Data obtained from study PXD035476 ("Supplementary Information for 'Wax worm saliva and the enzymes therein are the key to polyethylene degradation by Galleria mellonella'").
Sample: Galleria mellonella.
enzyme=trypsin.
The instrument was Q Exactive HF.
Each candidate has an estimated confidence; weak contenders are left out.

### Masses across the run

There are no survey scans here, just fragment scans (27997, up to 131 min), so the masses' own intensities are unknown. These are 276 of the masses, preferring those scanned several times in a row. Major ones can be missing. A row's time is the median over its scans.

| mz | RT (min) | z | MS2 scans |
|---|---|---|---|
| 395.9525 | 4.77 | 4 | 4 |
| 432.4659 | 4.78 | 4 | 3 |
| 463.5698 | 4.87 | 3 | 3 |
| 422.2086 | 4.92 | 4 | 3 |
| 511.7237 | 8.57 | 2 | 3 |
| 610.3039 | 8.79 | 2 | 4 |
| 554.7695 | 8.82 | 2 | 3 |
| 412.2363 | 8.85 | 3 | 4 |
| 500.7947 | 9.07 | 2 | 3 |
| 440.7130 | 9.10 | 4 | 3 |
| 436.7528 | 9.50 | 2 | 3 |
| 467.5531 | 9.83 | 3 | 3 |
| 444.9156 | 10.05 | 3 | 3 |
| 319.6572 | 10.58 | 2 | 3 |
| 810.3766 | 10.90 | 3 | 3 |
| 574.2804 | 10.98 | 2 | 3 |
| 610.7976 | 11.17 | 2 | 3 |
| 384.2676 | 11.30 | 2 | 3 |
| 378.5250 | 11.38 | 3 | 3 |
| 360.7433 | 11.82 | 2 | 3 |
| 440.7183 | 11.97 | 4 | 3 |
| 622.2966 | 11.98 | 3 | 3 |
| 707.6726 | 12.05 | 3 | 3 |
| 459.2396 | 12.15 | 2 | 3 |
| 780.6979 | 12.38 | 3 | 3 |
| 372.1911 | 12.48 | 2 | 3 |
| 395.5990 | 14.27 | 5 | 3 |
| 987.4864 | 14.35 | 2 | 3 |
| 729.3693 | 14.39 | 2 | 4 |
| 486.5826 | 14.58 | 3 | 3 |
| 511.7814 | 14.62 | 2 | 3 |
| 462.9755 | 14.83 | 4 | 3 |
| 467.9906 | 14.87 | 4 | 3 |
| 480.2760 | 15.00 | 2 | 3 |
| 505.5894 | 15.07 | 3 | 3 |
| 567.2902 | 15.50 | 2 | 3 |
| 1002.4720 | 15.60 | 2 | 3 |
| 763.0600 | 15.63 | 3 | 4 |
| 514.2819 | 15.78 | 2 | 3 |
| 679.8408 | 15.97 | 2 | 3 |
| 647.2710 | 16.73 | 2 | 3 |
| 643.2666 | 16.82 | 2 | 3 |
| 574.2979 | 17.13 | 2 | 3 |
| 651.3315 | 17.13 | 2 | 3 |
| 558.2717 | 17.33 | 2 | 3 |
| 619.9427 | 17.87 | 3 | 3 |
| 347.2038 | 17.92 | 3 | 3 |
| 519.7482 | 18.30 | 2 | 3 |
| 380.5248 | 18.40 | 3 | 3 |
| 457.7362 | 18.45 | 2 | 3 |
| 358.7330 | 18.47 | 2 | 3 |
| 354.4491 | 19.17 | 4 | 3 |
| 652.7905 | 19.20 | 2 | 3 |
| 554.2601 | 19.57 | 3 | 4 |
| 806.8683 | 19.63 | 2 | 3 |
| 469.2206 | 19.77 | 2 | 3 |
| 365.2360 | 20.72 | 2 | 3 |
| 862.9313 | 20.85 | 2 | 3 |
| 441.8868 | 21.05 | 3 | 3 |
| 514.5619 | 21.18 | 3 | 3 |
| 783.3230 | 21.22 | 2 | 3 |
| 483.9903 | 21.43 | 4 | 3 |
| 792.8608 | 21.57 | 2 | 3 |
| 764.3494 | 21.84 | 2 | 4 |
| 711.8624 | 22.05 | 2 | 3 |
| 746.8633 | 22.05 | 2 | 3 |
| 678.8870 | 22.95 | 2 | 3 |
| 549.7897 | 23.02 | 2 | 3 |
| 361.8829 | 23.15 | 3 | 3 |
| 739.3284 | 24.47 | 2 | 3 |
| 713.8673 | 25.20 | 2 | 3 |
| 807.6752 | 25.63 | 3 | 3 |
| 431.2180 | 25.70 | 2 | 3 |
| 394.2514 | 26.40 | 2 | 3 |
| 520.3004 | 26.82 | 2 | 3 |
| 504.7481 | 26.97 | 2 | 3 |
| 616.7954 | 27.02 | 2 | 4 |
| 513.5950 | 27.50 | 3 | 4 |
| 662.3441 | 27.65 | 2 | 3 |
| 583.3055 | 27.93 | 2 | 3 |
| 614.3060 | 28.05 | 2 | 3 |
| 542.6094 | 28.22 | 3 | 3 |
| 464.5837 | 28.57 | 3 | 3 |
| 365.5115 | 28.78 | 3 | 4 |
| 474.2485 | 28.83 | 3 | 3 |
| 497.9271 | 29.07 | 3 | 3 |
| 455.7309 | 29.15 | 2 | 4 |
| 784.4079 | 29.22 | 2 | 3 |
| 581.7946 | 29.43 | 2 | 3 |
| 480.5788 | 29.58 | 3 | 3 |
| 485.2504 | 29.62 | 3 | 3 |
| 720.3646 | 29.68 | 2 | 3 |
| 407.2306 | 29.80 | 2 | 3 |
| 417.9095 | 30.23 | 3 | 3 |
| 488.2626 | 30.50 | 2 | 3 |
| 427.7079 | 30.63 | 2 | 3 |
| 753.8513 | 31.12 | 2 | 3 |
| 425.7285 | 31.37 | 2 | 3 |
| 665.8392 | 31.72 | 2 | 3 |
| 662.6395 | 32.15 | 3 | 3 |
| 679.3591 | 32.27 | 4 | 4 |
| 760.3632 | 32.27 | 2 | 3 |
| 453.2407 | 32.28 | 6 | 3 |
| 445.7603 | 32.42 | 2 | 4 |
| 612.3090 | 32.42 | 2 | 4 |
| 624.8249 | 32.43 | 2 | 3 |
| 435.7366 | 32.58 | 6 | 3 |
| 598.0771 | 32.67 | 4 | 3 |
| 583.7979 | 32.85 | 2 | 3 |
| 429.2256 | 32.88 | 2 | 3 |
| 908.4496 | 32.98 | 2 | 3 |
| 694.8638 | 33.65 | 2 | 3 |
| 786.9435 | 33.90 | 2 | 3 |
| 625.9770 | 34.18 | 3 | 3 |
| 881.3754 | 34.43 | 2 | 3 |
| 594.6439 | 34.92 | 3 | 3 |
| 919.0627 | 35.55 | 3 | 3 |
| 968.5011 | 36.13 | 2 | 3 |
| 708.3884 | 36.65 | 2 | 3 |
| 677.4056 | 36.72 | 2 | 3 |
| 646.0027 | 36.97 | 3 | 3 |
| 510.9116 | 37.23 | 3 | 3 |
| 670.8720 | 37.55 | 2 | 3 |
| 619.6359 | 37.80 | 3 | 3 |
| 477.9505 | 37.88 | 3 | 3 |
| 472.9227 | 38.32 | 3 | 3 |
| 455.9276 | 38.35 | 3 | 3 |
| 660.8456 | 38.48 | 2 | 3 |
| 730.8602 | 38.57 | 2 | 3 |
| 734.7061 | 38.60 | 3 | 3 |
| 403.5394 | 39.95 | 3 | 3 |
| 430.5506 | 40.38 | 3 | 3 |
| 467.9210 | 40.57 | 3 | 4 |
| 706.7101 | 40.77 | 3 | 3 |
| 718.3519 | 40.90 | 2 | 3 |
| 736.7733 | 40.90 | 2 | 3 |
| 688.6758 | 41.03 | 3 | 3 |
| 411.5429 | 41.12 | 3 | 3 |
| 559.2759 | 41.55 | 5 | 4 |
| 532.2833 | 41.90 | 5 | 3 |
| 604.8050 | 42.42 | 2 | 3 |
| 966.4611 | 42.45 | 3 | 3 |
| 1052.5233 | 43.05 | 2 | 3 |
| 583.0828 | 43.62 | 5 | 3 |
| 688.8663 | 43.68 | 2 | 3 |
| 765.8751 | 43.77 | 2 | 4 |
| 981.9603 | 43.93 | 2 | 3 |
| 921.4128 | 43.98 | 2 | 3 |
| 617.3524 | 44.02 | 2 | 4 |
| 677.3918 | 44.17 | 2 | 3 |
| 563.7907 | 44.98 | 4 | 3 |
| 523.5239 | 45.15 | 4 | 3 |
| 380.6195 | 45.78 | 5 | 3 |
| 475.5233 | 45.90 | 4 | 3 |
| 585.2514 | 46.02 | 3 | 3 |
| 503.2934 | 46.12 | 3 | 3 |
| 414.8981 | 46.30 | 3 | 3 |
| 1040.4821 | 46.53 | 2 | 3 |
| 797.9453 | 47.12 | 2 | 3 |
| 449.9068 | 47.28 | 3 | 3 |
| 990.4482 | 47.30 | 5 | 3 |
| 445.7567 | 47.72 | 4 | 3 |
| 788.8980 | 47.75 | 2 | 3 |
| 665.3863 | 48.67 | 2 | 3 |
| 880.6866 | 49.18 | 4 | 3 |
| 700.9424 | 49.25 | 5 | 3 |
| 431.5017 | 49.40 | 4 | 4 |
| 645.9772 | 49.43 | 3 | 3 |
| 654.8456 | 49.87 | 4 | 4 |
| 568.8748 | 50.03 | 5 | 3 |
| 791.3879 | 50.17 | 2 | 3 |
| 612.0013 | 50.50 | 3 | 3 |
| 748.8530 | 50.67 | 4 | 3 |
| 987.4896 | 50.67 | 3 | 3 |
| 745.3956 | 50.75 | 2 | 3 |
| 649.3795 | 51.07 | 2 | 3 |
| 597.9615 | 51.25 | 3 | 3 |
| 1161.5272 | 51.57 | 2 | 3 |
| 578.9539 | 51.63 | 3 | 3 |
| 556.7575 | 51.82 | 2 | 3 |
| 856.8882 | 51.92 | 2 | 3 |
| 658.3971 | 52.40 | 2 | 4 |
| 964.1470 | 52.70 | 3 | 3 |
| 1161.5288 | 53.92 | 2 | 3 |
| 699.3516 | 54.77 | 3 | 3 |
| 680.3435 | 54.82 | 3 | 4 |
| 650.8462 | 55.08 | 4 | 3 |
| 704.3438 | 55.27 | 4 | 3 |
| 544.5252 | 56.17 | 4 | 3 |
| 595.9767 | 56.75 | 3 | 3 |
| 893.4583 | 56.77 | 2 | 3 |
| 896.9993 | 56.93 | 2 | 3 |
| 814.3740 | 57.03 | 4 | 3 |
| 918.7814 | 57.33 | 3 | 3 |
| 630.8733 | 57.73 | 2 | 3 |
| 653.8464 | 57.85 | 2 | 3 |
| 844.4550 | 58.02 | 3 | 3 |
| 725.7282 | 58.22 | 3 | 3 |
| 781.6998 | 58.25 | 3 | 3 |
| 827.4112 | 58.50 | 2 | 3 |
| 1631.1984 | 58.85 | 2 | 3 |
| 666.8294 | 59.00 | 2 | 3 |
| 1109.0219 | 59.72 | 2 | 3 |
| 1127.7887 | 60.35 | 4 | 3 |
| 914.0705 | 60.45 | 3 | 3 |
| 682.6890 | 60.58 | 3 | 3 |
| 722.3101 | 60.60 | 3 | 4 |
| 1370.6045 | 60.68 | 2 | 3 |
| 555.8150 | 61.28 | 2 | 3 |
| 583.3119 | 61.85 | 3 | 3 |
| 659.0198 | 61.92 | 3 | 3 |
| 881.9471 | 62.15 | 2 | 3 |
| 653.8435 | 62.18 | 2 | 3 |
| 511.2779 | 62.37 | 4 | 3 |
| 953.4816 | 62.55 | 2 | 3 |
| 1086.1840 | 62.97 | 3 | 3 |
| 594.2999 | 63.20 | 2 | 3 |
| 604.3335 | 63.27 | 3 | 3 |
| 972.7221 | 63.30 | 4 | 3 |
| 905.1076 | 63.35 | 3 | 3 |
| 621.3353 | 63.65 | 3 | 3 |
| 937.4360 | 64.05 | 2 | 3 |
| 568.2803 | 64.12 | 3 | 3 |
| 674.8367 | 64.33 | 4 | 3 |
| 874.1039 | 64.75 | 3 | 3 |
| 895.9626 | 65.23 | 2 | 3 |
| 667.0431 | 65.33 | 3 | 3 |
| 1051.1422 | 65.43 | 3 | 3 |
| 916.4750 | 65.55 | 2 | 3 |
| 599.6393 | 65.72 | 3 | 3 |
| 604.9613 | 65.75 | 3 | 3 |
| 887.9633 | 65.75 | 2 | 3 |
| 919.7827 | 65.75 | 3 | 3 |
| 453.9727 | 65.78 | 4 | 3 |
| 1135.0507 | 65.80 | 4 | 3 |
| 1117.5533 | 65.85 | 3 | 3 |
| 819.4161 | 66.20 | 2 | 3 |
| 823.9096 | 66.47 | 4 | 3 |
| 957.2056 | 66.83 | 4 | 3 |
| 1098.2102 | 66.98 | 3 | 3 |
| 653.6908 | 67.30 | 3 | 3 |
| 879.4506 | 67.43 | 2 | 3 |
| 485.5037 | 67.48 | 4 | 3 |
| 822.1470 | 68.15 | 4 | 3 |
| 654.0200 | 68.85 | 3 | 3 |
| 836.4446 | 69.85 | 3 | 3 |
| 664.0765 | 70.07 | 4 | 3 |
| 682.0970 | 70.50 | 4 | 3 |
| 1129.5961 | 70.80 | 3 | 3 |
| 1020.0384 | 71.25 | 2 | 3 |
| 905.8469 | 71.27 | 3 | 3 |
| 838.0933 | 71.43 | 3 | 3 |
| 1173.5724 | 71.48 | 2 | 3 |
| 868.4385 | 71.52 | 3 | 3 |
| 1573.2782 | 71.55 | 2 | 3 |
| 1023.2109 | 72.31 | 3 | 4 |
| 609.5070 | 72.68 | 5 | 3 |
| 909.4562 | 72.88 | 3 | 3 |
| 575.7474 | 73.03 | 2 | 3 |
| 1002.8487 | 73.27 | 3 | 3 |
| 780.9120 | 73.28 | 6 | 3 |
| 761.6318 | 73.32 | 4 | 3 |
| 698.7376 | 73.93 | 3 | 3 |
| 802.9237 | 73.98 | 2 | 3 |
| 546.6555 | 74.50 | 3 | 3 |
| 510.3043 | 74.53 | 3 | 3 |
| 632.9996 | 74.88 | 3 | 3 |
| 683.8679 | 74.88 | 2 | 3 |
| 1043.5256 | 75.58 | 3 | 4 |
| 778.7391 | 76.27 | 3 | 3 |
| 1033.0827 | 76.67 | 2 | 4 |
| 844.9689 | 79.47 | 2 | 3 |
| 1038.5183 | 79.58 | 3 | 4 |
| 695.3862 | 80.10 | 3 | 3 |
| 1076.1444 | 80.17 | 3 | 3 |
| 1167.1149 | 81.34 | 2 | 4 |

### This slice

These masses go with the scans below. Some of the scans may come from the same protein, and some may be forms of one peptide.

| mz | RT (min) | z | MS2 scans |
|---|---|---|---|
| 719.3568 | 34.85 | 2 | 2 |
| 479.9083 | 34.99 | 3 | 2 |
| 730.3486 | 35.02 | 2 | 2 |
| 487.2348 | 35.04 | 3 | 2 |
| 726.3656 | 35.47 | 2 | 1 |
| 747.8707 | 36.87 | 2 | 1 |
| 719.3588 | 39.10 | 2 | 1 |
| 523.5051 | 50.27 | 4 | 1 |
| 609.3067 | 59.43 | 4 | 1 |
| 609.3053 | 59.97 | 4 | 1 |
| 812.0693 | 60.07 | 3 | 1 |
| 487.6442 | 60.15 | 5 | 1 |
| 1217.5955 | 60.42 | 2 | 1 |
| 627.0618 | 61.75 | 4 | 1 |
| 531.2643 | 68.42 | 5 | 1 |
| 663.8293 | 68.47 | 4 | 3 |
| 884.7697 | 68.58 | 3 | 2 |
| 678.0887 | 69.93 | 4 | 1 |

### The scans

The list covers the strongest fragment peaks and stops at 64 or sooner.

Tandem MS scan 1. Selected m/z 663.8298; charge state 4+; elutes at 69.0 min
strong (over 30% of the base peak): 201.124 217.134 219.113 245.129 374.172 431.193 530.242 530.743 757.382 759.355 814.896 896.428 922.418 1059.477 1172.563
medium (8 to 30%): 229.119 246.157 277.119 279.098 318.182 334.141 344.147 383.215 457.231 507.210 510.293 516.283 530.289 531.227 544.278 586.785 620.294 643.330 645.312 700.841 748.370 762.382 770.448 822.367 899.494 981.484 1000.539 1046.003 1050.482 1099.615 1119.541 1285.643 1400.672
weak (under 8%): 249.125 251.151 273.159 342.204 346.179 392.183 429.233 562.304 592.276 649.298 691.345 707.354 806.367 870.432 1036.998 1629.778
Assigned peaks:
y2+ +AR: 246.16
y3+ +H: 383.22
y4+ +F: 530.29
y5+ +D: 645.31
y6+ +N: 759.36
y7+ +Y: 922.42
y8+ +H: 1059.48
y8++: 530.24
y9+ +I: 1172.56
y9++: 586.79
y10+ +I: 1285.64
y10++: 643.33
y11+ +D: 1400.67
y11++: 700.84
y12++ +L: 757.38
y13++ +D: 814.90
y14++ +Y: 896.43
y16++ +GL: 981.48
y17++ +E: 1046.00
y18++ +F: 1119.54
b2+ +FA: 219.11
b3+ +V: 318.18
b5+ +PF: 562.30
b6+ +E: 691.35
b7+ +G: 748.37
y17-H2O++: 1037.00
internal DL-CO: 201.12
internal PF-CO: 217.13
internal DL: 229.12
internal PF: 245.13
internal FE-CO: 249.13
internal IH: 251.15
internal FE: 277.12
internal YD: 279.10
internal FEG: 334.14
internal LDI: 342.20
internal DLD: 344.15
internal PFE: 374.17
internal LYD: 392.18
internal PFEG: 431.19
internal DLDI: 457.23
internal YDLD: 507.21
internal PFEGL: 544.28
y8++ iso1: 530.74
Assignment: FAVPFEGLYDLDIIHYNDFHAR
Estimated probability: 0.99
From: apyrase (Apl, A0A3G1T1Q5)

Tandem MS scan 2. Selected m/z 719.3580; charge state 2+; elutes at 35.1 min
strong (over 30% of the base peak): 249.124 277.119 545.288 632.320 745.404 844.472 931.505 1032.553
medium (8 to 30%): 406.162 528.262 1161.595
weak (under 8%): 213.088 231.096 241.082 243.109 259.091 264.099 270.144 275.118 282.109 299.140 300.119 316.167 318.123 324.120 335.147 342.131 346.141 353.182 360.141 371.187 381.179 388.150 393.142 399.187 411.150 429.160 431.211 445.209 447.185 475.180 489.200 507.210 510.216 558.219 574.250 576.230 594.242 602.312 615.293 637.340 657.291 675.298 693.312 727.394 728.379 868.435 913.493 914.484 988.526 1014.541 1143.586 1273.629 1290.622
Assigned peaks:
y2+ +C(cam)R: 335.15
y4+ +PI: 545.29
y5+ +S: 632.32
y6+ +I: 745.40
y7+ +V: 844.47
y8+ +S: 931.51
y9+ +T: 1032.55
y10+ +E: 1161.60
b2+ +FE: 277.12
b3+ +E: 406.16
b4+ +T: 507.21
b5+ +S: 594.24
b6+ +V: 693.31
y2-NH3+: 318.12
y3-NH3+: 431.21
y4-NH3+: 528.26
y5-NH3+: 615.29
y6-H2O+: 727.39
y6-NH3+: 728.38
y8-H2O+: 913.49
y8-NH3+: 914.48
y9-H2O+: 1014.54
y10-H2O+: 1143.59
b3-H2O+: 388.15
b4-H2O+: 489.20
b5-H2O+: 576.23
b6-H2O+: 675.30
a2+: 249.12
internal ET-H2O: 213.09
internal ET: 231.10
internal EE-H2O: 241.08
internal EE: 259.09
internal EET-H2O: 342.13
internal EET: 360.14
Assignment: FEETSVISPIC(cam)R
Estimated probability: 0.99
From: apyrase (Apl, A0A3G1T1Q5)

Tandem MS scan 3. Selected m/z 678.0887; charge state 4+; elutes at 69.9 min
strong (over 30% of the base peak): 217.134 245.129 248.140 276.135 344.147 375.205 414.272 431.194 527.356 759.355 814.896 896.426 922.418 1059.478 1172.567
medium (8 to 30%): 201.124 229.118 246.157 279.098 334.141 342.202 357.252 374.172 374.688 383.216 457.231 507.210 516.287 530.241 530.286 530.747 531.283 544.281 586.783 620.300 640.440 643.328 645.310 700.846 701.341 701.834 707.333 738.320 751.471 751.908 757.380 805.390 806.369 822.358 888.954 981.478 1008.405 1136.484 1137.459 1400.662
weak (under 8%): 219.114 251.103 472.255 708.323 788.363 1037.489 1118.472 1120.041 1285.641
Against scan 1, the neutral mass is about 57.04 Da heavier. Shared peaks include that scan's y10+, y10++, y11+, y11++, y12++, y13++, y14++ and y16++. Shifted by that mass: scan 1's b7+ to 805.39 (b8+ here).
Assigned peaks:
y2+ +AR: 246.16
y3+ +H: 383.22
y4+ +F: 530.29
y5+ +D: 645.31
y6+ +N: 759.36
y7+ +Y: 922.42
y8+ +H: 1059.48
y8++: 530.24
y9+ +I: 1172.57
y9++: 586.78
y10+ +I: 1285.64
y10++: 643.33
y11+ +D: 1400.66
y11++: 700.85
y12++ +L: 757.38
y13++ +D: 814.90
y14++ +Y: 896.43
y16++ +GL: 981.48
b3+ +GFA: 276.14
b4+ +V: 375.21
b5+ +P: 472.26
b8+ +FEG: 805.39
y17-NH3++: 1037.49
a3+: 248.14
internal DL-CO: 201.12
internal PF-CO: 217.13
internal FA: 219.11
internal DL: 229.12
internal PF: 245.13
internal YD-CO: 251.10
internal YD: 279.10
internal FEG: 334.14
internal LDI: 342.20
internal DLD: 344.15
internal PFE: 374.17
internal PFEG: 431.19
internal DLDI: 457.23
internal YDLD: 507.21
internal PFEGL: 544.28
y8++ iso1: 530.75
y11++ iso1: 701.34
Assignment: GFAVPFEGLYDLDIIHYNDFHAR
Estimated probability: 0.99
From: apyrase (Apl, A0A3G1T1Q5)

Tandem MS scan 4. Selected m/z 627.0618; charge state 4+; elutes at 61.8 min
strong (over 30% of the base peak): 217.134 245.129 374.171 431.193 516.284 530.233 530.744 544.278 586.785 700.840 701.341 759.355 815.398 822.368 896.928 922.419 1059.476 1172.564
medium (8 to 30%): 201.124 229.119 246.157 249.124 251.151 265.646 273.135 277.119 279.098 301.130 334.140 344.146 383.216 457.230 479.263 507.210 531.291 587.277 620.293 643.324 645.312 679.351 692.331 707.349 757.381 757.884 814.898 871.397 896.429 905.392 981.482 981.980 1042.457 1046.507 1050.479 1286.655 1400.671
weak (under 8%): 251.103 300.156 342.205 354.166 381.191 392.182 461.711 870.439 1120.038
Relative to scan 1, this peptide measures about 147.07 Da lighter. The peaks in common include that scan's y9++, y10++, y11+, y11++, y12++, y13++, y14++ and y16++. Moved by the same mass: scan 1's b6+ to 544.28 (b5+ here).
Assigned peaks:
y2+ +AR: 246.16
y3+ +H: 383.22
y4++ +F: 265.65
y5+ +D: 645.31
y6+ +N: 759.36
y7+ +Y: 922.42
y7++: 461.71
y8+ +H: 1059.48
y9+ +I: 1172.56
y9++: 586.79
y10++ +I: 643.32
y11+ +D: 1400.67
y11++: 700.84
y12++ +L: 757.38
y13++ +D: 814.90
y14++ +Y: 896.43
y16++ +GL: 981.48
b5+: 544.28
y7-NH3+: 905.39
y8-NH3+: 1042.46
y11-NH3++: 692.33
a5+: 516.28
internal DL-CO: 201.12
internal PF-CO: 217.13
internal DL: 229.12
internal PF: 245.13
internal FE-CO: 249.12
internal YD-CO: 251.10
internal IH: 251.15
internal HY-CO: 273.14
internal FE: 277.12
internal YD: 279.10
internal EGL: 300.16
internal HY: 301.13
internal FEG: 334.14
internal LDI: 342.21
internal DLD: 344.15
internal PFE: 374.17
internal LYD: 392.18
internal PFEG: 431.19
internal DLDI: 457.23
internal DIIH: 479.26
internal YDLD: 507.21
y11++ iso1: 701.34
y12++ iso1: 757.88
y13++ iso1: 815.40
y14++ iso1: 896.93
y16++ iso1: 981.98
Assignment: AVPFEGLYDLDIIHYNDFHAR
Estimated probability: 0.99
From: apyrase (Apl, A0A3G1T1Q5)

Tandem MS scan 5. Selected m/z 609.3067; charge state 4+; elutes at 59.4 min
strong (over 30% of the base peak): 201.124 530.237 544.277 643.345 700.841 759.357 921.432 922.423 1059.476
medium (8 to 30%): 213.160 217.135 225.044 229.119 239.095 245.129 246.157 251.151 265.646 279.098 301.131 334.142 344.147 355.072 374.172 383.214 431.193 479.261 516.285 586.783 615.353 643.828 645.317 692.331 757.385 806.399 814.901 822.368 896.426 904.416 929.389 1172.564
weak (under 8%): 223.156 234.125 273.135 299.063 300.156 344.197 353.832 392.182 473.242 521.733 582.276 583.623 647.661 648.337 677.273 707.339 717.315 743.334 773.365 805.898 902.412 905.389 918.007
Compared with scan 4, this peptide measures about 71.02 Da lighter. Shared peaks include that scan's y7+, y8+, y9+, y9++, y11++, y12++, y13++ and y14++.
Assigned peaks:
y2+ +AR: 246.16
y3+ +H: 383.21
y4++ +F: 265.65
y5+ +D: 645.32
y6+ +N: 759.36
y7+ +Y: 922.42
y8+ +H: 1059.48
y8++: 530.24
y8+++: 353.83
y9+ +I: 1172.56
y9++: 586.78
y11++ +DI: 700.84
y12++ +L: 757.39
y13++ +D: 814.90
y14++ +Y: 896.43
b3+ +VPF: 344.20
b4+ +E: 473.24
b6+ +GL: 643.35
b7+ +Y: 806.40
b8+ +D: 921.43
y7-H2O+: 904.42
y7-NH3+: 905.39
y8-NH3++: 521.73
y11-NH3++: 692.33
y13-H2O++: 805.90
a6+: 615.35
internal DL-CO: 201.12
internal PF-CO: 217.14
internal IH-CO: 223.16
internal DL: 229.12
internal PF: 245.13
internal IH: 251.15
internal HY-CO: 273.14
internal YD: 279.10
internal EGL: 300.16
internal HY: 301.13
internal FEG: 334.14
internal DLD: 344.15
internal PFE: 374.17
internal LYD: 392.18
internal PFEG: 431.19
internal DIIH: 479.26
internal PFEGL: 544.28
internal PFEGLY: 707.34
Assignment: VPFEGLYDLDIIHYNDFHAR
Estimated probability: 0.90
From: apyrase (Apl, A0A3G1T1Q5)

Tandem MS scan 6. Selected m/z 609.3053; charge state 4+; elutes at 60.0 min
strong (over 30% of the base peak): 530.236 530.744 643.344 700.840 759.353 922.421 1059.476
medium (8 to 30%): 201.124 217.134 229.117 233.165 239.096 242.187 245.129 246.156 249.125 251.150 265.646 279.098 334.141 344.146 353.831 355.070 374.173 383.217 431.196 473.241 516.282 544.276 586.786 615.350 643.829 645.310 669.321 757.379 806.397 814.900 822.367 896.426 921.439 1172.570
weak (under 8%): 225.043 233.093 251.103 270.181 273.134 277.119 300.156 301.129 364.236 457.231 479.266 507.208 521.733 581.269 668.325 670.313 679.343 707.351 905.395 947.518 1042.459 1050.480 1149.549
Same precursor as scan 5. Recurring here: scan 5's y8++, y8+++, y9+, y9++, y11++, y12++, y13++ and y14++.
Assigned peaks:
y2+ +AR: 246.16
y3+ +H: 383.22
y4++ +F: 265.65
y5+ +D: 645.31
y6+ +N: 759.35
y7+ +Y: 922.42
y8+ +H: 1059.48
y8++: 530.24
y8+++: 353.83
y9+ +I: 1172.57
y9++: 586.79
y11++ +DI: 700.84
y12++ +L: 757.38
y13++ +D: 814.90
y14++ +Y: 896.43
b4+: 473.24
b6+ +GL: 643.34
b7+ +Y: 806.40
b8+ +D: 921.44
b10+ +LD: 1149.55
y7-NH3+: 905.40
y8-NH3+: 1042.46
y8-NH3++: 521.73
a6+: 615.35
internal DL-CO: 201.12
internal PF-CO: 217.13
internal DL: 229.12
internal PF: 245.13
internal FE-CO: 249.13
internal YD-CO: 251.10
internal IH: 251.15
internal HY-CO: 273.13
internal FE: 277.12
internal YD: 279.10
internal EGL: 300.16
internal HY: 301.13
internal FEG: 334.14
internal DLD: 344.15
internal IIH: 364.24
internal PFE: 374.17
internal PFEG: 431.20
internal DLDI: 457.23
internal DIIH: 479.27
internal YDLD: 507.21
internal PFEGL: 544.28
Assignment: VPFEGLYDLDIIHYNDFHAR
Estimated probability: 0.99
From: apyrase (Apl, A0A3G1T1Q5)

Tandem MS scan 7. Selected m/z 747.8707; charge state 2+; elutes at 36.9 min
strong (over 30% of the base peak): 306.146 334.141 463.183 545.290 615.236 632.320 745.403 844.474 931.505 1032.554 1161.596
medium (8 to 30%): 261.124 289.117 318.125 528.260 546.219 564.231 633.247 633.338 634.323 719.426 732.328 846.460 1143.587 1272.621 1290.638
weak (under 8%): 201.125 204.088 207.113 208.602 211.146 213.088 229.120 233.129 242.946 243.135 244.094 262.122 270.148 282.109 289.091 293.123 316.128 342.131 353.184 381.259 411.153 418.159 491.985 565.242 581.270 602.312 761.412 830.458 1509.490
Compared with scan 2, the neutral mass is about 57.03 Da heavier. Shared peaks include that scan's y4+, y5+, y6+, y7+, y8+, y9+ and y10+. Moved by the same mass: that scan's b2+ to 334.14, b3+ to 463.18, b4+ to 564.23.
Assigned peaks:
y4+: 545.29
y5+ +S: 632.32
y6+ +I: 745.40
y7+ +V: 844.47
y8+ +S: 931.51
y9+ +T: 1032.55
y10+ +E: 1161.60
y11+ +E: 1290.64
b2+ +(cam)-FE: 334.14
b3+ +E: 463.18
b4+ +T: 564.23
y2-NH3+: 318.13
y4-NH3+: 528.26
y10-H2O+: 1143.59
y11-H2O+: 1272.62
b2-H2O+: 316.13
b4-H2O+: 546.22
b5-H2O+: 633.25
b6-H2O+: 732.33
a2+: 306.15
internal IS: 201.13
internal PI: 211.15
Assignment: (cam)-FEETSVISPIC(cam)R
Estimated probability: 0.90
From: apyrase (Apl, A0A3G1T1Q5)

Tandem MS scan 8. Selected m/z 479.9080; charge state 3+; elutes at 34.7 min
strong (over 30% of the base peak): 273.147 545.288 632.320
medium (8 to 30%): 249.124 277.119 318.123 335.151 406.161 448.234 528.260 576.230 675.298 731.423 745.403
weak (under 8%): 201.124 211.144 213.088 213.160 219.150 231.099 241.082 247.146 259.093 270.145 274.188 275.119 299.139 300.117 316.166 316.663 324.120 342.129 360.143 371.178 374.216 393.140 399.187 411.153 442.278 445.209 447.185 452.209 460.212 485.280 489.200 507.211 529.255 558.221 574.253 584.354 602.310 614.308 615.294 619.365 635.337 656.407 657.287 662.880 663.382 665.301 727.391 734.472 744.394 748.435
The same neutral mass as scan 2, at another charge and at about the same time. Shared peaks include that scan's b2+, b3+, b4+, y2+, y4+, y5+ and y6+.
Assigned peaks:
y2+ +C(cam)R: 335.15
y3+ +I: 448.23
y4+ +P: 545.29
y4++: 273.15
y5+ +S: 632.32
y5++: 316.66
y6+ +I: 745.40
b2+ +FE: 277.12
b3+ +E: 406.16
b4+ +T: 507.21
y2-NH3+: 318.12
y4-NH3+: 528.26
y5-H2O+: 614.31
y5-NH3+: 615.29
y6-H2O+: 727.39
b4-H2O+: 489.20
b5-H2O+: 576.23
b6-H2O+: 675.30
a2+: 249.12
internal IS: 201.12
internal PI: 211.14
internal ET-H2O: 213.09
internal VI: 213.16
internal ET: 231.10
internal EE-H2O: 241.08
internal EE: 259.09
internal EET-H2O: 342.13
internal EET: 360.14
internal PIC(cam): 371.18
Assignment: FEETSVISPIC(cam)R
Estimated probability: 0.99
From: apyrase (Apl, A0A3G1T1Q5)

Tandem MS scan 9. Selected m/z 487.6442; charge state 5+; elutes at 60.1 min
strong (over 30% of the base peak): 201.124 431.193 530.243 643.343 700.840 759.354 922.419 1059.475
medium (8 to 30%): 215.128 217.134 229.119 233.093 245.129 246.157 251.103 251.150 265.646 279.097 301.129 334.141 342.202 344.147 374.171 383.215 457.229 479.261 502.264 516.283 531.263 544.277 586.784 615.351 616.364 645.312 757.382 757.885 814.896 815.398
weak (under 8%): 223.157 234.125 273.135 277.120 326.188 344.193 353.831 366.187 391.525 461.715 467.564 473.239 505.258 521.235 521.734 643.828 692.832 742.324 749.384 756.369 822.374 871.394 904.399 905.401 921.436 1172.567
Same neutral mass as scan 6, at another charge and at about the same time. Recurring here: that scan's y8+, y8++, y8+++, y9+, y9++, y11++, y12++ and y13++.
Assigned peaks:
y2+ +AR: 246.16
y3+ +H: 383.22
y4++ +F: 265.65
y5+ +D: 645.31
y6+ +N: 759.35
y7+ +Y: 922.42
y7++: 461.72
y8+ +H: 1059.48
y8++: 530.24
y8+++: 353.83
y9+ +I: 1172.57
y9++: 586.78
y9+++: 391.53
y11++ +DI: 700.84
y11+++: 467.56
y12++ +L: 757.38
y12+++: 505.26
y13++ +D: 814.90
b4+: 473.24
b6+ +GL: 643.34
b8+ +YD: 921.44
y3-NH3+: 366.19
y6-NH3+: 742.32
y7-H2O+: 904.40
y8-H2O++: 521.24
y8-NH3++: 521.73
b3-H2O+: 326.19
a6+: 615.35
internal DL-CO: 201.12
internal PF-CO: 217.13
internal IH-CO: 223.16
internal DL: 229.12
internal PF: 245.13
internal YD-CO: 251.10
internal IH: 251.15
internal HY-CO: 273.14
internal FE: 277.12
internal YD: 279.10
internal HY: 301.13
internal FEG: 334.14
internal LDI: 342.20
internal DLD: 344.15
internal PFE: 374.17
internal PFEG: 431.19
internal DLDI: 457.23
internal DIIH: 479.26
internal PFEGL: 544.28
y12++ iso1: 757.89
y13++ iso1: 815.40
Assignment: VPFEGLYDLDIIHYNDFHAR
Estimated probability: 0.99
From: apyrase (Apl, A0A3G1T1Q5)

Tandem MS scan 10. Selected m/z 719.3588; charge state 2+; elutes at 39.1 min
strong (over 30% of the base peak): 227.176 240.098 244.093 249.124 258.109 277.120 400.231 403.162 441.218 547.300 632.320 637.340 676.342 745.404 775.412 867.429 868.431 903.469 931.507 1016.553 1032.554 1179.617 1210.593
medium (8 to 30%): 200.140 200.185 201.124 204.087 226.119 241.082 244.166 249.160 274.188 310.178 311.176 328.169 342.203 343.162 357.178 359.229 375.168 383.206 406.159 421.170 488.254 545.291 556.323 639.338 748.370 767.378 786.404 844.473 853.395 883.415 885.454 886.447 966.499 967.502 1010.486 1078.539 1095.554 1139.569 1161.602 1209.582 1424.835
Same neutral mass as scan 8, at another charge, but 4 min later. Recurring here: that scan's b2+, b3+, y4+, y5+ and y6+.
Assigned peaks:
y4+: 545.29
y5+ +S: 632.32
y6+ +I: 745.40
y7+ +V: 844.47
y8+ +S: 931.51
y9+ +T: 1032.55
y10+ +E: 1161.60
b2+ +FE: 277.12
b3+ +E: 406.16
a2+: 249.12
Assignment: FEETSVISPIC(cam)R
Estimated probability: 0.99
From: apyrase (Apl, A0A3G1T1Q5)

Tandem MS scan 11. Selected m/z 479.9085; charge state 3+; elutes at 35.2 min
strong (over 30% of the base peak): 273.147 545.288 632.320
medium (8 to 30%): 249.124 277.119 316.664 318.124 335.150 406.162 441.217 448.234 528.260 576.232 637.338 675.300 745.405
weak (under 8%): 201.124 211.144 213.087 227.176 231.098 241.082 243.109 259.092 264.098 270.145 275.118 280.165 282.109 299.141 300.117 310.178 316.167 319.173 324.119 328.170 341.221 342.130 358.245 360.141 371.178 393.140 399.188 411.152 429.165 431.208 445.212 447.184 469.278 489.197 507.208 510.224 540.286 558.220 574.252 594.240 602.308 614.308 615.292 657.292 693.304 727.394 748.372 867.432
The same neutral mass as scan 10, at another charge, but 4 min earlier. Shared peaks include that scan's b2+, b3+, y4+, y5+ and y6+.
Assigned peaks:
y2+ +C(cam)R: 335.15
y3+ +I: 448.23
y4+ +P: 545.29
y4++: 273.15
y5+ +S: 632.32
y5++: 316.66
y6+ +I: 745.41
b2+ +FE: 277.12
b3+ +E: 406.16
b4+ +T: 507.21
b5+ +S: 594.24
b6+ +V: 693.30
y2-NH3+: 318.12
y3-NH3+: 431.21
y4-NH3+: 528.26
y5-H2O+: 614.31
y5-NH3+: 615.29
y6-H2O+: 727.39
b4-H2O+: 489.20
b5-H2O+: 576.23
b6-H2O+: 675.30
a2+: 249.12
internal IS: 201.12
internal PI: 211.14
internal ET-H2O: 213.09
internal ET: 231.10
internal EE-H2O: 241.08
internal EE: 259.09
internal EET-H2O: 342.13
internal EET: 360.14
internal PIC(cam): 371.18
Assignment: FEETSVISPIC(cam)R
Estimated probability: 0.99
From: apyrase (Apl, A0A3G1T1Q5)

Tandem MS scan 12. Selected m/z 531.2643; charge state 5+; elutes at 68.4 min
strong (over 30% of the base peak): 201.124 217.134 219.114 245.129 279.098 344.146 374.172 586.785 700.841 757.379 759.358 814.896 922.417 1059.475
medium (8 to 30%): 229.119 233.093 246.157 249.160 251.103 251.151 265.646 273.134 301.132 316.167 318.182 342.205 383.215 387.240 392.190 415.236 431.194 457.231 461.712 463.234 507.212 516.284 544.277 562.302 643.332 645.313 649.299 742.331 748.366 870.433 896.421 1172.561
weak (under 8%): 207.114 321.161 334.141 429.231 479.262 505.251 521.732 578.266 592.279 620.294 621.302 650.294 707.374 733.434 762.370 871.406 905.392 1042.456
Same neutral mass as scan 1, at another charge. The peaks in common include scan 1's y8+, y9+, y9++, y10++, y11++, y12++, y13++ and y14++.
Assigned peaks:
y2+ +AR: 246.16
y3+ +H: 383.22
y4++ +F: 265.65
y5+ +D: 645.31
y6+ +N: 759.36
y7+ +Y: 922.42
y7++: 461.71
y8+ +H: 1059.48
y9+ +I: 1172.56
y9++: 586.79
y10++ +I: 643.33
y11++ +D: 700.84
y12++ +L: 757.38
y12+++: 505.25
y13++ +D: 814.90
y14++ +Y: 896.42
b2+ +FA: 219.11
b3+ +V: 318.18
b4+ +P: 415.24
b5+ +F: 562.30
b7+ +EG: 748.37
y6-NH3+: 742.33
y7-NH3+: 905.39
y8-NH3+: 1042.46
y8-NH3++: 521.73
y9-NH3++: 578.27
a4+: 387.24
internal DL-CO: 201.12
internal PF-CO: 217.13
internal DL: 229.12
internal PF: 245.13
internal YD-CO: 251.10
internal IH: 251.15
internal HY-CO: 273.13
internal YD: 279.10
internal HY: 301.13
internal FEG: 334.14
internal LDI: 342.21
internal DLD: 344.15
internal PFE: 374.17
internal PFEG: 431.19
internal DLDI: 457.23
internal DIIH: 479.26
internal YDLD: 507.21
internal PFEGL: 544.28
Assignment: FAVPFEGLYDLDIIHYNDFHAR
Estimated probability: 0.99
From: apyrase (Apl, A0A3G1T1Q5)

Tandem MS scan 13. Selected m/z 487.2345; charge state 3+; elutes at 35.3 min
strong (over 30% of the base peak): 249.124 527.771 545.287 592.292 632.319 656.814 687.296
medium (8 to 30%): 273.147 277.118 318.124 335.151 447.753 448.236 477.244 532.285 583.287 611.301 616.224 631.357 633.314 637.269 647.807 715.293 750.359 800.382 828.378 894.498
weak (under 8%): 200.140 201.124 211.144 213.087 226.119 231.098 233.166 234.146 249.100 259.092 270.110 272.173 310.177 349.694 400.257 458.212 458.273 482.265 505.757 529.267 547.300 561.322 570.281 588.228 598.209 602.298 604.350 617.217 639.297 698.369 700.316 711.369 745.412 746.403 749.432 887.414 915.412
Assigned peaks: nothing assigned
Assignment: unidentified

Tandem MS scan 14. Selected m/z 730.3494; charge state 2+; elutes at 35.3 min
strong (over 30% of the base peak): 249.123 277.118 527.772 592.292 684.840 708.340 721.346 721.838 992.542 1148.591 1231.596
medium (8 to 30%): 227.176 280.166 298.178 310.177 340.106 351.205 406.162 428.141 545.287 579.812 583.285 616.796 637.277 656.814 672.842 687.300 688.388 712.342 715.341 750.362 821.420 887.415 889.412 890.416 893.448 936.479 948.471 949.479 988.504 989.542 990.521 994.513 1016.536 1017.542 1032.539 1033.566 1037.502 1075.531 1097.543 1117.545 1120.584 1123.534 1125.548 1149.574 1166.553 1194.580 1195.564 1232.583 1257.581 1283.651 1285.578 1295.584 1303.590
Against scan 11, this peptide measures about 21.98 Da heavier. Shared peaks include that scan's b2+ and y4+. Moved by the same mass: scan 11's b3+ to 428.14.
Assigned peaks:
y4+: 545.29
y10++: 592.29
y11++ +E: 656.81
b2+ +FE: 277.12
b3+ +E(na): 428.14
b10+: 1125.55
b11+ +C(cam): 1285.58
y10-NH3+: 1166.55
y10-H2O++: 583.29
y11-NH3+: 1295.58
a2+: 249.12
a10+: 1097.54
a11+: 1257.58
prec-H2O++: 721.35
prec-NH3++: 721.84
internal ISP-H2O: 280.17
internal ISP: 298.18
Assignment: FEETSVISPIC(cam)R with a sodium ion in place of a proton (+21.982 Da); the site is not settled
Estimated probability: 0.90
From: apyrase (Apl, A0A3G1T1Q5)

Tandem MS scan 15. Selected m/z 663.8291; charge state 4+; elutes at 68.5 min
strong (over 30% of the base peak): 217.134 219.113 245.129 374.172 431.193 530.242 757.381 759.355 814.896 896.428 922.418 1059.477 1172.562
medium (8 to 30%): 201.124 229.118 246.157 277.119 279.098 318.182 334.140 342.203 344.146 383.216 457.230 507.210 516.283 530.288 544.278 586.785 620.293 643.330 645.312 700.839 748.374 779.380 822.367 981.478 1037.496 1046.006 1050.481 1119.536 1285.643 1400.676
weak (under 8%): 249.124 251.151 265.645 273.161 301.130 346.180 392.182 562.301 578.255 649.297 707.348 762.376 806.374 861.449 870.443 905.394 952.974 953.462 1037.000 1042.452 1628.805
Same neutral mass as scan 12, at another charge and at about the same time. Shared peaks include that scan's y8+, y9+, y9++, y10++, y11++, y12++, y13++ and y14++.
Assigned peaks:
y2+ +AR: 246.16
y3+ +H: 383.22
y4+ +F: 530.29
y4++: 265.65
y5+ +D: 645.31
y6+ +N: 759.36
y7+ +Y: 922.42
y8+ +H: 1059.48
y8++: 530.24
y9+ +I: 1172.56
y9++: 586.79
y10+ +I: 1285.64
y10++: 643.33
y11+ +D: 1400.68
y11++: 700.84
y12++ +L: 757.38
y13++ +D: 814.90
y14++ +Y: 896.43
y15++ +L: 952.97
y16++ +G: 981.48
y17++ +E: 1046.01
y18++ +F: 1119.54
b2+ +FA: 219.11
b3+ +V: 318.18
b5+ +PF: 562.30
b7+ +EG: 748.37
b8+ +L: 861.45
y7-NH3+: 905.39
y8-NH3+: 1042.45
y17-H2O++: 1037.00
y17-NH3++: 1037.50
internal DL-CO: 201.12
internal PF-CO: 217.13
internal DL: 229.12
internal PF: 245.13
internal FE-CO: 249.12
internal IH: 251.15
internal FE: 277.12
internal YD: 279.10
internal HY: 301.13
internal FEG: 334.14
internal LDI: 342.20
internal DLD: 344.15
internal PFE: 374.17
internal LYD: 392.18
internal PFEG: 431.19
internal DLDI: 457.23
internal YDLD: 507.21
internal PFEGL: 544.28
Assignment: FAVPFEGLYDLDIIHYNDFHAR
Estimated probability: 0.99
From: apyrase (Apl, A0A3G1T1Q5)

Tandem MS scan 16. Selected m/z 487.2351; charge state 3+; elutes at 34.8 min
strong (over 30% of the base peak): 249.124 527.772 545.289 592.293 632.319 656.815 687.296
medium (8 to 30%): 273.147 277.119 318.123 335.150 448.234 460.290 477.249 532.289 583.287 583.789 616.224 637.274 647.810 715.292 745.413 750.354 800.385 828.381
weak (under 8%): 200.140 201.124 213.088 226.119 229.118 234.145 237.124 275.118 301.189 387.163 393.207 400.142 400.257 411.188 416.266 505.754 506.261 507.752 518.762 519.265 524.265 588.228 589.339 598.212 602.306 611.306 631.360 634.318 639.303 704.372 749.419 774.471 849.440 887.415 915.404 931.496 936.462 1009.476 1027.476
The same neutral mass as scan 14, at another charge. The peaks in common include that scan's b2+, y4+, y10++ and y11++.
Assigned peaks:
y2+ +C(cam)R: 335.15
y3+ +I: 448.23
y4+ +P: 545.29
y4++: 273.15
y5+ +S: 632.32
y8+ +SVI: 931.50
y10++ +E(na)T: 592.29
y11++ +E: 656.82
b2+ +FE: 277.12
b5+ +E(na)TS: 616.22
b6+ +V: 715.29
b7+ +I: 828.38
b8+ +S: 915.40
y2-NH3+: 318.12
y10-H2O++: 583.29
y11-H2O++: 647.81
b5-H2O+: 598.21
a2+: 249.12
a5+: 588.23
a6+: 687.30
a7+: 800.39
a8+: 887.42
internal IS: 201.12
y10-H2O++ iso1: 583.79
Assignment: FEETSVISPIC(cam)R with a sodium ion in place of a proton (+21.982 Da); the site is not settled
Estimated probability: 0.90
From: apyrase (Apl, A0A3G1T1Q5)

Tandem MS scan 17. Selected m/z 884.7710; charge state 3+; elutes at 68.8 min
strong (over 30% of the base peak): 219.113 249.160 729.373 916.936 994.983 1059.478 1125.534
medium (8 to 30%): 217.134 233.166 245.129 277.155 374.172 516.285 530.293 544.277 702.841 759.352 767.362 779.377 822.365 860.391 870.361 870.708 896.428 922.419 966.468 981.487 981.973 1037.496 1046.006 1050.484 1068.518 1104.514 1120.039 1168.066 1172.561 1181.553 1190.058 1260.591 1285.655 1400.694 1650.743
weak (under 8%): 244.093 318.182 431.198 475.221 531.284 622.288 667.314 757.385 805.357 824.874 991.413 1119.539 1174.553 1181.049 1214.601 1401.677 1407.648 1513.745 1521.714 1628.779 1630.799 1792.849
Same neutral mass as scan 1, in a different charge state and at about the same time. Shared peaks include scan 1's y8+, y9+, y10+, y12++, y14++, y16++, y17++ and y18++.
Assigned peaks:
y6+: 759.35
y7+ +Y: 922.42
y8+ +H: 1059.48
y9+ +I: 1172.56
y10+ +I: 1285.66
y12+ +LD: 1513.75
y12++: 757.39
y13+ +D: 1628.78
y14++ +Y: 896.43
y16++ +GL: 981.49
y17++ +E: 1046.01
y18++ +F: 1119.54
y19++ +P: 1168.07
b2+ +FA: 219.11
b3+ +V: 318.18
y17-NH3++: 1037.50
internal PFE: 374.17
internal PFEG: 431.20
internal PFEGL: 544.28
y18++ iso1: 1120.04
Assignment: FAVPFEGLYDLDIIHYNDFHAR
Estimated probability: 0.99
From: apyrase (Apl, A0A3G1T1Q5)

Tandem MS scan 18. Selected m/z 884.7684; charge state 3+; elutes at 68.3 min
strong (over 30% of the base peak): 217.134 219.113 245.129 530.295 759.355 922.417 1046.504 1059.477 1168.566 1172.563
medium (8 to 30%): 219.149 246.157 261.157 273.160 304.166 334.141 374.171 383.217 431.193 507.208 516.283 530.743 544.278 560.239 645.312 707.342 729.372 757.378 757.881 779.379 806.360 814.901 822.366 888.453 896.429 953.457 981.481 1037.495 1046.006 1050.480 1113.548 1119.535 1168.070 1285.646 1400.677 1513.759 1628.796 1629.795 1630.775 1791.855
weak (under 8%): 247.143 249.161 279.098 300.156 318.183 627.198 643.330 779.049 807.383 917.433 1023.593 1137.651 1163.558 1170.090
The same neutral mass as scan 12, at another charge and at about the same time. The peaks in common include scan 12's y6+, y7+, y8+, y9+, y10++, y12++, y13++ and y14++.
Assigned peaks:
y2+ +AR: 246.16
y3+ +H: 383.22
y5+ +DF: 645.31
y6+ +N: 759.36
y7+ +Y: 922.42
y8+ +H: 1059.48
y9+ +I: 1172.56
y10+ +I: 1285.65
y10++: 643.33
y11+ +D: 1400.68
y12+ +L: 1513.76
y12++: 757.38
y13+ +D: 1628.80
y13++: 814.90
y14+ +Y: 1791.86
y14++: 896.43
y16++ +GL: 981.48
y17++ +E: 1046.01
y18++ +F: 1119.54
y19++ +P: 1168.07
y19+++: 779.05
b2+ +FA: 219.11
b3+ +V: 318.18
y17-NH3++: 1037.50
internal PF-CO: 217.13
internal PF: 245.13
internal YD: 279.10
internal EGL: 300.16
internal FEG: 334.14
internal PFE: 374.17
internal PFEG: 431.19
internal YDLD: 507.21
internal PFEGL: 544.28
internal PFEGLY: 707.34
y12++ iso1: 757.88
y19+++ iso1: 779.38
y17++ iso1: 1046.50
y19++ iso1: 1168.57
y13+ iso1: 1629.80
Assignment: FAVPFEGLYDLDIIHYNDFHAR
Estimated probability: 0.99
From: apyrase (Apl, A0A3G1T1Q5)

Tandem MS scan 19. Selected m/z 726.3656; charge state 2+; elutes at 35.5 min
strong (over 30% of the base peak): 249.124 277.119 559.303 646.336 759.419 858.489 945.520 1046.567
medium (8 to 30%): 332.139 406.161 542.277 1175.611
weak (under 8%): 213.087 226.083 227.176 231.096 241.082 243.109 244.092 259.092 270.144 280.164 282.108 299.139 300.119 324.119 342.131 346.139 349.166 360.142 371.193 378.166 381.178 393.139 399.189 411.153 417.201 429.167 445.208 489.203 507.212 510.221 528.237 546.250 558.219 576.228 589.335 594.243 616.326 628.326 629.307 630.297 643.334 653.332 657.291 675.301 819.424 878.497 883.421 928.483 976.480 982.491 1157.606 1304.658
Against scan 11, the neutral mass is about 14.01 Da heavier. The peaks in common include scan 11's b2+, b3+, b4+ and b5+. Moved by the same mass: scan 11's y2+ to 349.17, y4+ to 559.30, y5+ to 646.34, y6+ to 759.42.
Assigned peaks:
y2+ +C(cam)R(me): 349.17
y4+ +PI: 559.30
y5+ +S: 646.34
y6+ +I: 759.42
y7+ +V: 858.49
y8+ +S: 945.52
y9+ +T: 1046.57
y10+ +E: 1175.61
y11+ +E: 1304.66
b2+ +FE: 277.12
b3+ +E: 406.16
b4+ +T: 507.21
b5+ +S: 594.24
y2-NH3+: 332.14
y4-NH3+: 542.28
y5-H2O+: 628.33
y5-NH3+: 629.31
y10-H2O+: 1157.61
b4-H2O+: 489.20
b5-H2O+: 576.23
b6-H2O+: 675.30
a2+: 249.12
a3+: 378.17
internal ET-H2O: 213.09
internal ET: 231.10
internal EE-H2O: 241.08
internal EE: 259.09
internal EET-H2O: 342.13
internal EET: 360.14
internal ETSV: 417.20
Assignment: FEETSVISPIC(cam)R(me)
Estimated probability: 0.90
From: apyrase (Apl, A0A3G1T1Q5)

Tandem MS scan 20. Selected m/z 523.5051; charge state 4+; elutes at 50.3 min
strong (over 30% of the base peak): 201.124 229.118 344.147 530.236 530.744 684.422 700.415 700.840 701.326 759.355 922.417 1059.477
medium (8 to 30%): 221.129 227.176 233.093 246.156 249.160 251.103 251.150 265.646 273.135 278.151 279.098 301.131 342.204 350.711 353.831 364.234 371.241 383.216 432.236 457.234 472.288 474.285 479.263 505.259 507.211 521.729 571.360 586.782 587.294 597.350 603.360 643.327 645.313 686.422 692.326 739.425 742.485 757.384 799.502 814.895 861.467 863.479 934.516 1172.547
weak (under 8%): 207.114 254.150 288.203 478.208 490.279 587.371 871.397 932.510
Against scan 9, this peptide measures about 343.19 Da lighter. The peaks in common include that scan's y8+, y8++, y8+++, y9++, y11++, y12++, y12+++ and y13++.
Assigned peaks:
y2+ +AR: 246.16
y3+ +H: 383.22
y4++ +F: 265.65
y5+ +D: 645.31
y6+ +N: 759.36
y7+ +Y: 922.42
y8+ +H: 1059.48
y8++: 530.24
y8+++: 353.83
y9++ +I: 586.78
y10++ +I: 643.33
y11++ +D: 700.84
y12++ +L: 757.38
y12+++: 505.26
y13++ +D: 814.90
y8-NH3++: 521.73
y11-NH3++: 692.33
internal LDI: 342.20
internal DLD: 344.15
internal IIH: 364.23
internal DLDI: 457.23
internal DIIH: 479.26
internal YDLD: 507.21
Assignment: EGLYDLDIIHYNDFHAR
Estimated probability: 0.99
From: apyrase (Apl, A0A3G1T1Q5)

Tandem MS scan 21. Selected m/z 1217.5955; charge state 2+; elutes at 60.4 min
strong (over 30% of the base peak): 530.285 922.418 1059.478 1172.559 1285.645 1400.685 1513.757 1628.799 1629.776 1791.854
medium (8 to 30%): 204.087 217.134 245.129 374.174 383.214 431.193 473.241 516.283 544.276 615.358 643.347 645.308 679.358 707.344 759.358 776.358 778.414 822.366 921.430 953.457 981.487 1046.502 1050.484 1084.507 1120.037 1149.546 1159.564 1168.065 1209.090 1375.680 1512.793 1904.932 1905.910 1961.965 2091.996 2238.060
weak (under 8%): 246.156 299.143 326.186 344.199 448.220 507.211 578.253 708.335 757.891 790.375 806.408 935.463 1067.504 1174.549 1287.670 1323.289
The same neutral mass as scan 9, in a different charge state and at about the same time. Recurring here: that scan's b8+, y2+, y3+, y5+, y6+, y7+, y8+ and y9+.
Assigned peaks:
y2+ +AR: 246.16
y3+ +H: 383.21
y4+ +F: 530.29
y5+ +D: 645.31
y6+ +N: 759.36
y7+ +Y: 922.42
y8+ +H: 1059.48
y9+ +I: 1172.56
y10+ +I: 1285.65
y11+ +D: 1400.69
y12+ +L: 1513.76
y13+ +D: 1628.80
y14+ +Y: 1791.85
y16+ +GL: 1961.97
y16++: 981.49
y18+ +FE: 2238.06
y19++ +P: 1168.07
b3+ +VPF: 344.20
b4+ +E: 473.24
b6+ +GL: 643.35
b7+ +Y: 806.41
b8+ +D: 921.43
b10+ +LD: 1149.55
b13+ +IIH: 1512.79
b16+ +YND: 1904.93
y19-NH3++: 1159.56
b3-H2O+: 326.19
a7+: 778.41
prec-NH3++: 1209.09
internal PF-CO: 217.13
internal PF: 245.13
internal PFE: 374.17
internal PFEG: 431.19
internal YDLD: 507.21
internal PFEGL: 544.28
internal PFEGLY: 707.34
Assignment: VPFEGLYDLDIIHYNDFHAR
Estimated probability: 0.99
From: apyrase (Apl, A0A3G1T1Q5)

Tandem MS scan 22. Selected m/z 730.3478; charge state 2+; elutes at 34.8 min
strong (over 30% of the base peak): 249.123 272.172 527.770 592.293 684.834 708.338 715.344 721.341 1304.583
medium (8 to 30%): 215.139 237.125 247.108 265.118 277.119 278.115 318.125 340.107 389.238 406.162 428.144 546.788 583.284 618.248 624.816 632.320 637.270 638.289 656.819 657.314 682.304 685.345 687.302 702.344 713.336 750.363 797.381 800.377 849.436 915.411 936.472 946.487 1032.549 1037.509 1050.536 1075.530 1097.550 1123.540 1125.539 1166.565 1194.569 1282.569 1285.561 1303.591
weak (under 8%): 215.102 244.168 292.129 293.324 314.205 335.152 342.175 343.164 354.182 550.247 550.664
Same neutral mass as scan 16, in a different charge state and at about the same time. The peaks in common include scan 16's b2+, b8+, y2+, y5+, y10++ and y11++.
Assigned peaks:
y2+ +C(cam)R: 335.15
y5+ +SPI: 632.32
y9+: 1032.55
y10++ +E(na): 592.29
y11++ +E: 656.82
b2+ +FE: 277.12
b3+ +E(na): 428.14
b8+: 915.41
b10+ +PI: 1125.54
b11+ +C(cam): 1285.56
y2-NH3+: 318.13
y10-NH3+: 1166.57
y10-H2O++: 583.28
a2+: 249.12
a10+: 1097.55
prec-H2O++: 721.34
Assignment: FEETSVISPIC(cam)R with a sodium ion in place of a proton (+21.982 Da); the site is not settled
Estimated probability: 0.90
From: apyrase (Apl, A0A3G1T1Q5)

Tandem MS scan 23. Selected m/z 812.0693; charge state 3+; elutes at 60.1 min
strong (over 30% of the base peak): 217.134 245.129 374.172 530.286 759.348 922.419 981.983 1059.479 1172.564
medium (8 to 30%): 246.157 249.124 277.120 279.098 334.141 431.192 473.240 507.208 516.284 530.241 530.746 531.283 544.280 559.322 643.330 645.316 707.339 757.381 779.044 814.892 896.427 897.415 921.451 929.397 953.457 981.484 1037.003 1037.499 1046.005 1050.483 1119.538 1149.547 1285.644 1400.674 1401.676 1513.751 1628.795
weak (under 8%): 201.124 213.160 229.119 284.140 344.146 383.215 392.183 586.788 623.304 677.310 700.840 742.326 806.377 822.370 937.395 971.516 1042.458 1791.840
The same neutral mass as scan 9, in a different charge state and at about the same time. Shared peaks include that scan's y7+, y8+, y8++, y9+, y9++, y11++, y12++ and y13++.
Assigned peaks:
y2+ +AR: 246.16
y3+ +H: 383.22
y4+ +F: 530.29
y5+ +D: 645.32
y6+ +N: 759.35
y7+ +Y: 922.42
y8+ +H: 1059.48
y8++: 530.24
y9+ +I: 1172.56
y9++: 586.79
y10+ +I: 1285.64
y10++: 643.33
y11+ +D: 1400.67
y11++: 700.84
y12+ +L: 1513.75
y12++: 757.38
y13+ +D: 1628.80
y13++: 814.89
y14+ +Y: 1791.84
y14++: 896.43
y16++ +GL: 981.48
y17++ +E: 1046.01
y18++ +F: 1119.54
y19+++ +P: 779.04
b4+: 473.24
b8+: 921.45
b10+ +LD: 1149.55
y6-NH3+: 742.33
y8-NH3+: 1042.46
y17-H2O++: 1037.00
y17-NH3++: 1037.50
internal DL-CO: 201.12
internal PF-CO: 217.13
internal DL: 229.12
internal PF: 245.13
internal FE-CO: 249.12
internal FE: 277.12
internal YD: 279.10
internal FEG: 334.14
internal DLD: 344.15
internal PFE: 374.17
internal LYD: 392.18
internal PFEG: 431.19
internal YDLD: 507.21
internal PFEGL: 544.28
internal PFEGLY: 707.34
y8++ iso1: 530.75
y16++ iso1: 981.98
y11+ iso1: 1401.68
Assignment: VPFEGLYDLDIIHYNDFHAR
Estimated probability: 0.99
From: apyrase (Apl, A0A3G1T1Q5)

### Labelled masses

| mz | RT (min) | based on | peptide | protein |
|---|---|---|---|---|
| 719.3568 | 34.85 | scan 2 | FEETSVISPIC(cam)R | Apl |
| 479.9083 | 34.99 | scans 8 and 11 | FEETSVISPIC(cam)R | Apl |
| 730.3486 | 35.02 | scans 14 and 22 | FEETSVISPIC(cam)R with a sodium ion in place of a proton (+21.982 Da) (unlocalised) | Apl |
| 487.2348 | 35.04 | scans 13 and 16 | FEETSVISPIC(cam)R plus a sodium ion in place of a proton (+21.982 Da), site not determined | Apl |
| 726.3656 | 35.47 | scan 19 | FEETSVISPIC(cam)R(me) | Apl |
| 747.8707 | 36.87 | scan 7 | (cam)-FEETSVISPIC(cam)R | Apl |
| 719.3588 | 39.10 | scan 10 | FEETSVISPIC(cam)R | Apl |
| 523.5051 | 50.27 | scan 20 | EGLYDLDIIHYNDFHAR | Apl |
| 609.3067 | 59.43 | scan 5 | VPFEGLYDLDIIHYNDFHAR | Apl |
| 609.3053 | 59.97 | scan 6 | VPFEGLYDLDIIHYNDFHAR | Apl |
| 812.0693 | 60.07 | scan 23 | VPFEGLYDLDIIHYNDFHAR | Apl |
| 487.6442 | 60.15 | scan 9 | VPFEGLYDLDIIHYNDFHAR | Apl |
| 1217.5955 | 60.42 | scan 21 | VPFEGLYDLDIIHYNDFHAR | Apl |
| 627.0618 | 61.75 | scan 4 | AVPFEGLYDLDIIHYNDFHAR | Apl |
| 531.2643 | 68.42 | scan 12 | FAVPFEGLYDLDIIHYNDFHAR | Apl |
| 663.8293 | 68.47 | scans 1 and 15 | FAVPFEGLYDLDIIHYNDFHAR | Apl |
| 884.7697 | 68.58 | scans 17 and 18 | FAVPFEGLYDLDIIHYNDFHAR | Apl |
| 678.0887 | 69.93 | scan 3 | GFAVPFEGLYDLDIIHYNDFHAR | Apl |

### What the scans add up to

- Scans 1, 2, 3, 4, 5, 6, 7, 8, 9, 10, 11, 12, 14, 15, 16, 17, 18, 19, 20, 21, 22 and 23: 6 peptides of apyrase (Apl, A0A3G1T1Q5). These scans cover residues 23-57 of its 545 residues.